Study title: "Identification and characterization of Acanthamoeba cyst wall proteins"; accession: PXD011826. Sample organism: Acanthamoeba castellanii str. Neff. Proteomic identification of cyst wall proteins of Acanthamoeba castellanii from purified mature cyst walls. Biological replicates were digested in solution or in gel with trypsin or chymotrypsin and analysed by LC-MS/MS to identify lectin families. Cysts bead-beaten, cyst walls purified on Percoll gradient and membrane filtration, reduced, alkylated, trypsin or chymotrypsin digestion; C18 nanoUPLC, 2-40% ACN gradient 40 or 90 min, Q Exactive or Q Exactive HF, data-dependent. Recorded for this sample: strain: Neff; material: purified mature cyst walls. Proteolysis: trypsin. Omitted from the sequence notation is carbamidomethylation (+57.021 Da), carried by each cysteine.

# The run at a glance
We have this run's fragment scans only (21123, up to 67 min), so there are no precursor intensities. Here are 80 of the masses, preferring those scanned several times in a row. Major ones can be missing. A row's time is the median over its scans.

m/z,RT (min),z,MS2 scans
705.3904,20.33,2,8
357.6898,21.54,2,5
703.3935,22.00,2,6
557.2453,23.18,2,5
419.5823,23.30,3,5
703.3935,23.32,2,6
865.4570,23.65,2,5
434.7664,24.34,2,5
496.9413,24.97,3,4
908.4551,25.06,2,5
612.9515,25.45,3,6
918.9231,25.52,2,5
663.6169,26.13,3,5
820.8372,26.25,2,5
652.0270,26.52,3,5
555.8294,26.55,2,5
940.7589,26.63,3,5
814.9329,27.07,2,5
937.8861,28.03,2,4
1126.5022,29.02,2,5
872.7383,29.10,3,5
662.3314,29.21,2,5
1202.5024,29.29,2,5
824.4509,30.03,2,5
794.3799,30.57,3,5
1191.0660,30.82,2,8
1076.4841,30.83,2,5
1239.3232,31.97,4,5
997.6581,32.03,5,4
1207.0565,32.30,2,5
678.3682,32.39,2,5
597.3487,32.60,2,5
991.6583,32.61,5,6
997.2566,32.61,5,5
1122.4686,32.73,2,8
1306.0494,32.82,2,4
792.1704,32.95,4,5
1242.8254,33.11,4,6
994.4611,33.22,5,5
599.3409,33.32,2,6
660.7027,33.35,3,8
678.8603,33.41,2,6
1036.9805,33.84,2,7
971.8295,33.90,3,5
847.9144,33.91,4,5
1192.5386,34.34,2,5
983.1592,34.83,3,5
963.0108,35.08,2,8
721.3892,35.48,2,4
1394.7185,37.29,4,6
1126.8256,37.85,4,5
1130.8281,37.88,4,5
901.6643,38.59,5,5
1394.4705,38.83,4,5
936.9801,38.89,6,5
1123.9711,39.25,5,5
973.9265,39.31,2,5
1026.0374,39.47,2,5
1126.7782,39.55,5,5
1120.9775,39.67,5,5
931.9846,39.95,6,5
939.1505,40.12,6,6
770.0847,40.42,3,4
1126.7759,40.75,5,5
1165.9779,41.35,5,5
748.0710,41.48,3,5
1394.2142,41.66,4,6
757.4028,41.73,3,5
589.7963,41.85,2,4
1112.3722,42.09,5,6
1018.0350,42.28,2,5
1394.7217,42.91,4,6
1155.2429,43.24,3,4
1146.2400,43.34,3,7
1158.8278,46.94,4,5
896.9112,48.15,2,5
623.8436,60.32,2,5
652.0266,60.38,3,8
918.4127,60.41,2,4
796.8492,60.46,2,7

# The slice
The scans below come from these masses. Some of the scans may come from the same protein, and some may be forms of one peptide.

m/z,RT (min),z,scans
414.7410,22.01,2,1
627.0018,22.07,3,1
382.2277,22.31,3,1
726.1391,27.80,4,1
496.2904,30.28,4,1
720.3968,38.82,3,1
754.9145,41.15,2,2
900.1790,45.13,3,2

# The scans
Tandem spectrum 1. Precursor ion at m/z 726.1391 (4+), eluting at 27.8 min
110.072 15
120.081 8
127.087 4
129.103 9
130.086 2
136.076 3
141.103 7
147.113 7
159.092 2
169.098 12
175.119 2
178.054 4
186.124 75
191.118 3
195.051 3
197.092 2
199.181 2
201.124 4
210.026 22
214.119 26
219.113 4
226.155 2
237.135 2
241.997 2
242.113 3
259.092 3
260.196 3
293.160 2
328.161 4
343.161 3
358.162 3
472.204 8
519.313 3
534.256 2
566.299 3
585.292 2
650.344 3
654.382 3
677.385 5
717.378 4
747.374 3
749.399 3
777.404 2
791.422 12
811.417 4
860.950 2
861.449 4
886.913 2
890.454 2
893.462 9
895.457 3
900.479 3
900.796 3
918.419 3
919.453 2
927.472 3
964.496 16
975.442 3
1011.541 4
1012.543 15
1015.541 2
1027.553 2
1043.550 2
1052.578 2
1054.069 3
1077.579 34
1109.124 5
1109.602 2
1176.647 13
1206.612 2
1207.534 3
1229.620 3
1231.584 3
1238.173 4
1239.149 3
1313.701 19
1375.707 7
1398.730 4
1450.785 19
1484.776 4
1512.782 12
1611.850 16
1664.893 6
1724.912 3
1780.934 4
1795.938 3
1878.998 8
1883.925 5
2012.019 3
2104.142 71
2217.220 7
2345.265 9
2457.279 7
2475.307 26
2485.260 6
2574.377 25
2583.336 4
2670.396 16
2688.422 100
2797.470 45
Explained peaks: 147.113 -> y1 +K, 260.196 -> y2 +L, 519.313 -> y5 +STA, 677.385 -> y7 +SA, 893.462 -> y9 +TD, 964.496 -> y10 +A, 1077.579 -> y11 +L, 1176.647 -> y12 +V, 1313.701 -> y13 +H, 1450.785 -> y14 +H, 1664.893 -> y16 +TI, 890.454 -> y17^2 +D, 1878.998 -> y18 +V, 2104.142 -> y20 +PK, 1052.578 -> y20^2, 2217.220 -> y21 +L, 1109.124 -> y21^2, 2475.307 -> y23 +EE, 1238.173 -> y23^2, 2574.377 -> y24 +V, 2688.422 -> y25 +N, 214.119 -> b2 +NV, 328.161 -> b3 +N, 895.457 -> b8, 129.103 -> y1-H2O, 130.086 -> y1-NH3, 2457.279 -> y23-H2O, 2670.396 -> y25-H2O, 197.092 -> b2-NH3, 717.378 -> b13-H2O^2, 186.124 -> a2, 226.155 -> internal PK, 237.135 -> internal HV, 259.092 -> internal EE, 343.161 -> internal NVE, 358.162 -> internal VEE, 472.204 -> internal NVEE, 654.382 -> internal PKVDTI, 110.072 -> imm H
What it could be:
#1 NVNVEELPKVDTIHHVLATDSASTALK	very high, 99%
From: CBS domain containing protein (ACA1_067770, L8HEJ6)

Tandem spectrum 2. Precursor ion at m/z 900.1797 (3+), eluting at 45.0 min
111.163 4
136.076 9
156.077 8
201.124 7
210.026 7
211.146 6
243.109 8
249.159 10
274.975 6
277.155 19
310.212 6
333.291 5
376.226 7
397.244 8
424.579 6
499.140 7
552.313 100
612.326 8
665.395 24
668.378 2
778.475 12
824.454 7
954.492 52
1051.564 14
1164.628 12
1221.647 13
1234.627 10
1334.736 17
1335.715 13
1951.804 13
Explained peaks: 156.077 -> y1 +H, 243.109 -> y2 +S, 552.313 -> y5 +PLV, 665.395 -> y6 +L, 778.475 -> y7 +L, 277.155 -> b2 +IY, 376.226 -> b3 +V, 954.492 -> b8, 1051.564 -> b9 +P, 1164.628 -> b10 +I, 1221.647 -> b11 +G, 1334.736 -> b12 +L, 249.159 -> a2, 201.124 -> internal IS, 310.212 -> internal VPI, 397.244 -> internal PLVS, 136.076 -> imm Y
What it could be:
#1 IYVVENHVPIGLISLSDALLPLVSH	very high, 99%
From: CBS domain containing protein (ACA1_067770, L8HEJ6)

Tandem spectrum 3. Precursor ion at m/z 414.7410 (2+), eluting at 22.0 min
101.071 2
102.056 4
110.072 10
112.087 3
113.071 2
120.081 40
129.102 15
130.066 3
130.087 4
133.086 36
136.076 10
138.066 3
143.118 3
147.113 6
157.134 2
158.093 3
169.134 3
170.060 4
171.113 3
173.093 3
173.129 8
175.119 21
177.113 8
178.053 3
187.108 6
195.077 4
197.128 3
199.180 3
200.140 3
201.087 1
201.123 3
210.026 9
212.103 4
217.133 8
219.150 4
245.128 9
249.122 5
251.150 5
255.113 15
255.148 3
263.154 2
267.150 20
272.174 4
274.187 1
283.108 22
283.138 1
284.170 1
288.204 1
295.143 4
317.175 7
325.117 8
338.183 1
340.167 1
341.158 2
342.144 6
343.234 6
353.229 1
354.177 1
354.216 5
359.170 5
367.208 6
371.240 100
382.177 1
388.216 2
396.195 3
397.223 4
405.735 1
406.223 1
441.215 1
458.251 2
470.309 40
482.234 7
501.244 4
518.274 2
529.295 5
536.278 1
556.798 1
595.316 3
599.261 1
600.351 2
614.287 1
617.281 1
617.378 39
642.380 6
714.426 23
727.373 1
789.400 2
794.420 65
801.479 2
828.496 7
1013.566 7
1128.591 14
Explained peaks: 175.119 -> y1 +R, 274.187 -> y2 +V, 371.240 -> y3 +P, 470.309 -> y4 +V, 617.378 -> y5 +F, 714.426 -> y6 +P, 212.103 -> b2 +NP, 359.170 -> b3 +F, 158.093 -> y1-NH3, 353.229 -> y3-H2O, 354.216 -> y3-NH3, 600.351 -> y5-NH3, 195.077 -> b2-NH3, 341.158 -> b3-H2O, 342.144 -> b3-NH3, 441.215 -> b4-NH3, 405.735 -> p-H2O^2, 406.223 -> p-NH3^2, 169.134 -> internal VP-CO, 197.128 -> internal VP, 217.133 -> internal PF-CO, 245.128 -> internal PF, 112.087 -> imm R-NH3, 120.081 -> imm F
What it could be:
#1 NPFVPVR	very high, 99%
From: CBS domain containing protein (ACA1_067770, L8HEJ6)

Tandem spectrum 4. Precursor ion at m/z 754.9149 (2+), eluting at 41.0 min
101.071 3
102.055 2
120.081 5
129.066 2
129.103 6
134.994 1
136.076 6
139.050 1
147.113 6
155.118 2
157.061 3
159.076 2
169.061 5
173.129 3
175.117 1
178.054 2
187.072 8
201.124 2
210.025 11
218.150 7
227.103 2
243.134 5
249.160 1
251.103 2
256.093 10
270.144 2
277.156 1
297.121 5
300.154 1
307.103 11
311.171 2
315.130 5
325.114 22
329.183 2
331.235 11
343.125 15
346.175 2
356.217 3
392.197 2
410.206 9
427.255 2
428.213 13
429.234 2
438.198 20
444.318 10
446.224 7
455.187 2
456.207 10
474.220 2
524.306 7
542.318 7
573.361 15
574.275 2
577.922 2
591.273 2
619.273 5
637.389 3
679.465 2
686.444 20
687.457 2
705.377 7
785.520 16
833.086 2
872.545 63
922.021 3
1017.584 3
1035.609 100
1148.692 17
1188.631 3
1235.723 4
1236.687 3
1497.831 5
Explained peaks: 147.113 -> y1 +K, 218.150 -> y2 +A, 331.235 -> y3 +L, 444.318 -> y4 +L, 573.361 -> y5 +E, 686.444 -> y6 +I, 785.520 -> y7 +V, 872.545 -> y8 +S, 1035.609 -> y9 +Y, 1148.692 -> y10 +L, 1235.723 -> y11 +S, 187.072 -> b2 +EG, 474.220 -> b5 +SSL, 129.103 -> y1-H2O, 201.124 -> y2-NH3, 169.061 -> b2-H2O, 256.093 -> b3-H2O, 343.125 -> b4-H2O, 456.207 -> b5-H2O, 619.273 -> b6-H2O, 102.055 -> a1, 159.076 -> a2, 446.224 -> a5, 243.134 -> internal IE, 249.160 -> internal LY-CO, 251.103 -> internal YS, 277.156 -> internal LY, 356.217 -> internal IEL, 427.255 -> internal ELLA, 429.234 -> internal SVIE, 136.076 -> imm Y
What it could be:
#1 EGSSLYSVIELLAK	very high, 99%
From: CBS domain containing protein (ACA1_067770, L8HEJ6)

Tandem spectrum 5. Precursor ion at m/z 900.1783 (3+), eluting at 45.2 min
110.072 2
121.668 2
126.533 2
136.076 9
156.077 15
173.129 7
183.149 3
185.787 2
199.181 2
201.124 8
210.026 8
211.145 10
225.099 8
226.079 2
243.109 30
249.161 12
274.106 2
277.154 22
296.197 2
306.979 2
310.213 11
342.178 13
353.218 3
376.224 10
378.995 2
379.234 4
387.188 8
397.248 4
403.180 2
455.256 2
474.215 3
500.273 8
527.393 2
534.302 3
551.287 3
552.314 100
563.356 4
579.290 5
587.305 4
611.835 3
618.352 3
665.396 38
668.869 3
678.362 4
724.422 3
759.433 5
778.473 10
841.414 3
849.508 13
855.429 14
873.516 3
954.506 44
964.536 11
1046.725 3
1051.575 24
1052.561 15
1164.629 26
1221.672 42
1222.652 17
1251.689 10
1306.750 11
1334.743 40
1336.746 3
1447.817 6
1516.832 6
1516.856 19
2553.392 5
Same precursor as scan 2 and at about the same time. Recurring here: scan 2's b10, b11, b12, y1, y2, y5, y6 and y7.
Explained peaks: 156.077 -> y1 +H, 243.109 -> y2 +S, 342.178 -> y3 +V, 455.256 -> y4 +L, 552.314 -> y5 +P, 665.396 -> y6 +L, 778.473 -> y7 +L, 849.508 -> y8 +A, 964.536 -> y9 +D, 1251.689 -> y12 +SLS, 277.154 -> b2 +IY, 376.224 -> b3 +V, 855.429 -> b7, 954.506 -> b8 +V, 1051.575 -> b9 +P, 1164.629 -> b10 +I, 1221.672 -> b11 +G, 1334.743 -> b12 +L, 1447.817 -> b13 +I, 724.422 -> b13^2, 225.099 -> y2-H2O, 534.302 -> y5-H2O, 1516.856 -> b14-H2O, 759.433 -> b14-NH3^2, 249.161 -> a2, 1306.750 -> a12, 173.129 -> internal IS-CO, 183.149 -> internal PI-CO, 201.124 -> internal IS, 211.145 -> internal PI, 310.213 -> internal VPI, 387.188 -> internal LSDA, 403.180 -> internal SLSD, 110.072 -> imm H, 136.076 -> imm Y
What it could be:
#1 IYVVENHVPIGLISLSDALLPLVSH	very high, 99%
From: CBS domain containing protein (ACA1_067770, L8HEJ6)

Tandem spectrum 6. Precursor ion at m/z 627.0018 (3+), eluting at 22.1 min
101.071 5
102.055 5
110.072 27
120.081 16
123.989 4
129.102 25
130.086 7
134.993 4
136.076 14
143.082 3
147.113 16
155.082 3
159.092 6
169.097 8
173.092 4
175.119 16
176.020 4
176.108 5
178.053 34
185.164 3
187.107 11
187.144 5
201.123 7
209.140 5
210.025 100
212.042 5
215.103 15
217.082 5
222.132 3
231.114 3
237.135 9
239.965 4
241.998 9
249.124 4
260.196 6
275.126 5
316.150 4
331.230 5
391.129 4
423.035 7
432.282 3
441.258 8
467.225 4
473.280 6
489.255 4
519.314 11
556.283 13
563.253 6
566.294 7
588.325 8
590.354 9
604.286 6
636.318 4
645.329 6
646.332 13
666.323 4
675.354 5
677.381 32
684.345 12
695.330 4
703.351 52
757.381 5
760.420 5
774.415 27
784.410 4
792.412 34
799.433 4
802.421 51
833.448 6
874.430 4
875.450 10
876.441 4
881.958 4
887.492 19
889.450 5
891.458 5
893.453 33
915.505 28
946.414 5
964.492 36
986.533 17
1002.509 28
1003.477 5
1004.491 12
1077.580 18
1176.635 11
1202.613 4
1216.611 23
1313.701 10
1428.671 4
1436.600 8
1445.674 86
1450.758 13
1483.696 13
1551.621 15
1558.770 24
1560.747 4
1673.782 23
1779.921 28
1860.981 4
Relative to scan 1, this peptide measures about 1022.54 Da lighter. The peaks in common include scan 1's y5, y7, y9, y10, y11, y12, y13 and y14.
Explained peaks: 147.113 -> y1 +K, 260.196 -> y2 +L, 331.230 -> y3 +A, 432.282 -> y4 +T, 519.314 -> y5 +S, 590.354 -> y6 +A, 677.381 -> y7 +S, 792.412 -> y8 +D, 893.453 -> y9 +T, 964.492 -> y10 +A, 1077.580 -> y11 +L, 1176.635 -> y12 +V, 1313.701 -> y13 +H, 1450.758 -> y14 +H, 1779.921 -> y17 +DTI, 215.103 -> b2 +VD, 316.150 -> b3 +T, 566.294 -> b5 +IH, 703.351 -> b6 +H, 802.421 -> b7 +V, 915.505 -> b8 +L, 986.533 -> b9 +A, 1202.613 -> b11 +TD, 645.329 -> b12^2 +S, 129.102 -> y1-H2O, 130.086 -> y1-NH3, 875.450 -> y9-H2O, 876.441 -> y9-NH3, 881.958 -> y17-NH3^2, 784.410 -> b7-H2O, 636.318 -> b12-H2O^2, 187.107 -> a2, 675.354 -> a6, 155.082 -> internal AT-H2O, 173.092 -> internal AT, 209.140 -> internal HV-CO, 217.082 -> internal DT, 237.135 -> internal HV, 275.126 -> internal HH, 467.225 -> internal DTIH, 489.255 -> internal TIHH, 110.072 -> imm H
What it could be:
#1 VDTIHHVLATDSASTALK	very high, 99%
From: CBS domain containing protein (ACA1_067770, L8HEJ6)

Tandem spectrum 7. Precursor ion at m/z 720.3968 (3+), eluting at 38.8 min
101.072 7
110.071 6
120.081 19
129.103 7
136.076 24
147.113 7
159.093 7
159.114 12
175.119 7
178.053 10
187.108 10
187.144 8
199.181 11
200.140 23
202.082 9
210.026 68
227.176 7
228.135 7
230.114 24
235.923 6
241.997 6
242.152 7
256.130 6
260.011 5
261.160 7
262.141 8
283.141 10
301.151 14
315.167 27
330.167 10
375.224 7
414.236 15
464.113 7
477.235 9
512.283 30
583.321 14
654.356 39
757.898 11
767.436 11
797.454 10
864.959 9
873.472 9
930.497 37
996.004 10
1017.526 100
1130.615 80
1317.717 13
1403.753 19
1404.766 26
Explained peaks: 147.113 -> y1 +K, 262.141 -> y2 +D, 375.224 -> y3 +L, 512.283 -> y4 +H, 583.321 -> y5 +A, 654.356 -> y6 +A, 767.436 -> y7 +L, 1017.526 -> y9 +SY, 1130.615 -> y10 +L, 1403.753 -> y13 +SSV, 873.472 -> y16^2 +LTQ, 187.108 -> b2 +VS, 301.151 -> b3 +N, 414.236 -> b4 +L, 930.497 -> b9, 129.103 -> y1-H2O, 757.898 -> y14-NH3^2, 864.959 -> y16-NH3^2, 283.141 -> b3-H2O, 159.114 -> a2, 199.181 -> internal LL-CO, 200.140 -> internal NL-CO, 202.082 -> internal SN, 227.176 -> internal LL, 228.135 -> internal NL, 230.114 -> internal TQ, 315.167 -> internal SNL, 101.072 -> imm Q, 110.071 -> imm H, 136.076 -> imm Y, 1404.766 -> y13 M+1
What it could be:
#1 VSNLLTQSSVLSYLAAHLDK	very high, 99%
From: CBS domain containing protein (ACA1_067770, L8HEJ6)

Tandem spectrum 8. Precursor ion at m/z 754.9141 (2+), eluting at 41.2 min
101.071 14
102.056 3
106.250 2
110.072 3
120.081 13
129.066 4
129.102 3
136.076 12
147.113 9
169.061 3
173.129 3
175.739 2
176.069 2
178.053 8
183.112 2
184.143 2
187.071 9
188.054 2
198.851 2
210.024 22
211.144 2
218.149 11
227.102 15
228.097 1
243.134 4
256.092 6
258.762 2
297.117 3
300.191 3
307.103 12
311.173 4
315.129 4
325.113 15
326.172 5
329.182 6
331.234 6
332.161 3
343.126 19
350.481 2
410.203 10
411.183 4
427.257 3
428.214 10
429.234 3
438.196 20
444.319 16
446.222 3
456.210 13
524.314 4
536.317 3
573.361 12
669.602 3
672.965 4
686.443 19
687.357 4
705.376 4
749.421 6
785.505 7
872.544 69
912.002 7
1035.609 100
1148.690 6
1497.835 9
The same precursor as scan 4 and at about the same time. The peaks in common include that scan's y3, y4, y5, y6, y7, y8, y9 and y10.
Explained peaks: 147.113 -> y1 +K, 218.149 -> y2 +A, 331.234 -> y3 +L, 444.319 -> y4 +L, 573.361 -> y5 +E, 686.443 -> y6 +I, 785.505 -> y7 +V, 872.544 -> y8 +S, 1035.609 -> y9 +Y, 1148.690 -> y10 +L, 187.071 -> b2 +EG, 129.102 -> y1-H2O, 169.061 -> b2-H2O, 256.092 -> b3-H2O, 343.126 -> b4-H2O, 456.210 -> b5-H2O, 102.056 -> a1, 243.134 -> internal IE, 300.191 -> internal SVI, 427.257 -> internal ELLA, 429.234 -> internal SVIE, 136.076 -> imm Y
What it could be:
#1 EGSSLYSVIELLAK	very high, 99%
From: CBS domain containing protein (ACA1_067770, L8HEJ6)

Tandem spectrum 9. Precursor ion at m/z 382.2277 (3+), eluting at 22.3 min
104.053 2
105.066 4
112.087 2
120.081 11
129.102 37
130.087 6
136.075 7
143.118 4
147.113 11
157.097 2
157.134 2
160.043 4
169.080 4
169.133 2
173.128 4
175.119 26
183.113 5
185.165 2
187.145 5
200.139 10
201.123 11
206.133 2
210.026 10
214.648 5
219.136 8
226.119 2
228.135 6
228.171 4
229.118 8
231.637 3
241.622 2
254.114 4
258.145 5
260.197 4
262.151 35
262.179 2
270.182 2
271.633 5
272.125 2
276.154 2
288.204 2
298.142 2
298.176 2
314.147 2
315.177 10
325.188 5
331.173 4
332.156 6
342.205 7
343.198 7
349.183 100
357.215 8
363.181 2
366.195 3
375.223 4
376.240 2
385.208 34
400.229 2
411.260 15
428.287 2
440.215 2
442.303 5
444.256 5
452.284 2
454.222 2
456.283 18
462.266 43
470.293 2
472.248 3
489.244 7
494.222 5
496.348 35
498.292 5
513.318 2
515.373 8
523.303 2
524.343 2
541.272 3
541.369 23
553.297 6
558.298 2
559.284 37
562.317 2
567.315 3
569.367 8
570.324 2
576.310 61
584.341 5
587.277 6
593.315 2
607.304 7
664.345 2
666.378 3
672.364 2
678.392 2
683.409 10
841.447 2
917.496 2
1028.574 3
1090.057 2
Explained peaks: 175.119 -> y1 +R, 262.151 -> y2 +S, 349.183 -> y3 +S, 462.266 -> y4 +L, 231.637 -> y4^2, 576.310 -> y5 +N, 917.496 -> y8 +DLI, 523.303 -> y9^2 +K, 228.171 -> b2 +VK, 343.198 -> b3 +D, 456.283 -> b4 +L, 569.367 -> b5 +I, 683.409 -> b6 +N, 342.205 -> b6^2, 331.173 -> y3-H2O, 332.156 -> y3-NH3, 444.256 -> y4-H2O, 558.298 -> y5-H2O, 559.284 -> y5-NH3, 672.364 -> y6-NH3, 1028.574 -> y9-NH3, 325.188 -> b3-H2O, 666.378 -> b6-NH3, 428.287 -> a4, 541.369 -> a5, 173.128 -> internal LS-CO, 183.113 -> internal LS-H2O, 200.139 -> internal IN-CO, 201.123 -> internal LS, 228.135 -> internal IN, 229.118 -> internal DL, 357.215 -> internal KDL, 112.087 -> imm R-NH3
What it could be:
#1 VKDLINLSSR	very high, 99%
From: CBS domain containing protein (ACA1_067770, L8HEJ6)

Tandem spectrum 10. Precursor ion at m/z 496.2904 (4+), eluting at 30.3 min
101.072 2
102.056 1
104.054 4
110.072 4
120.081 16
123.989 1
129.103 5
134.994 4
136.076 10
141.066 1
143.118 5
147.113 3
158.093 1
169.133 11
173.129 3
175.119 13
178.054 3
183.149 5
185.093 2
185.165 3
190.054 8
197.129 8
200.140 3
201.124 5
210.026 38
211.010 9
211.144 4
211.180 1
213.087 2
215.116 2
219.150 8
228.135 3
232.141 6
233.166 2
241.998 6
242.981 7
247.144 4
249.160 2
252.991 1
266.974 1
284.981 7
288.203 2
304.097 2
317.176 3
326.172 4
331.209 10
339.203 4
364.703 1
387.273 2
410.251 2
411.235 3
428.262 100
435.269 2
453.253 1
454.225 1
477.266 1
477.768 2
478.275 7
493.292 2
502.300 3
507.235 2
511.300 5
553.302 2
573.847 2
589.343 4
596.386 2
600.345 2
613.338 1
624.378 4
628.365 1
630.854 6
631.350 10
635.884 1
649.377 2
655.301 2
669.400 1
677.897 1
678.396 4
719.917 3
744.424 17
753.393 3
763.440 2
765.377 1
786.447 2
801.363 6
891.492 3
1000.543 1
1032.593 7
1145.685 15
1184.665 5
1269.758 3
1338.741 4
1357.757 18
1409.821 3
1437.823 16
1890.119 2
Explained peaks: 175.119 -> y1 +R, 232.141 -> y2 +G, 600.345 -> y6, 435.269 -> y8^2 +IR, 1032.593 -> y9 +Y, 1145.685 -> y10 +L, 630.854 -> y11^2 +D, 1357.757 -> y12 +P, 453.253 -> y12^3, 511.300 -> b5, 624.378 -> b6 +L, 158.093 -> y1-NH3, 215.116 -> y2-NH3, 493.292 -> b5-H2O, 247.144 -> b5-H2O^2, 596.386 -> a6, 136.076 -> imm Y, 631.350 -> y11^2 M+1
What it could be:
#1 GRPLSLPDLYIRPTLGGR isolated at M+1	very high, 99%
From: FACT complex subunit (ACA1_111900, L8H3V5)

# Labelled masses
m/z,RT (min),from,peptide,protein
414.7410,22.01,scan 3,NPFVPVR,CBS domain containing protein (L8HEJ6)
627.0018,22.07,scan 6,VDTIHHVLATDSASTALK,CBS domain containing protein (L8HEJ6)
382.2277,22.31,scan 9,VKDLINLSSR,CBS domain containing protein (L8HEJ6)
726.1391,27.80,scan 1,NVNVEELPKVDTIHHVLATDSASTALK,CBS domain containing protein (L8HEJ6)
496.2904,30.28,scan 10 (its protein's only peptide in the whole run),GRPLSLPDLYIRPTLGGR isolated at M+1,FACT complex subunit (L8H3V5) (rests on one peptide)
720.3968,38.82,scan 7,VSNLLTQSSVLSYLAAHLDK,CBS domain containing protein (L8HEJ6)
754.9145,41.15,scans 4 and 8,EGSSLYSVIELLAK,CBS domain containing protein (L8HEJ6)
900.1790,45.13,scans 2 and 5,IYVVENHVPIGLISLSDALLPLVSH,CBS domain containing protein (L8HEJ6)

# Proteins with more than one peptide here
- Scans 1, 2, 3, 4, 5, 6, 7, 8 and 9: 7 peptides of CBS domain containing protein (ACA1_067770, L8HEJ6). These scans cover residues 6-32, 94-124, 139-158 and 278-302 of its 302 residues.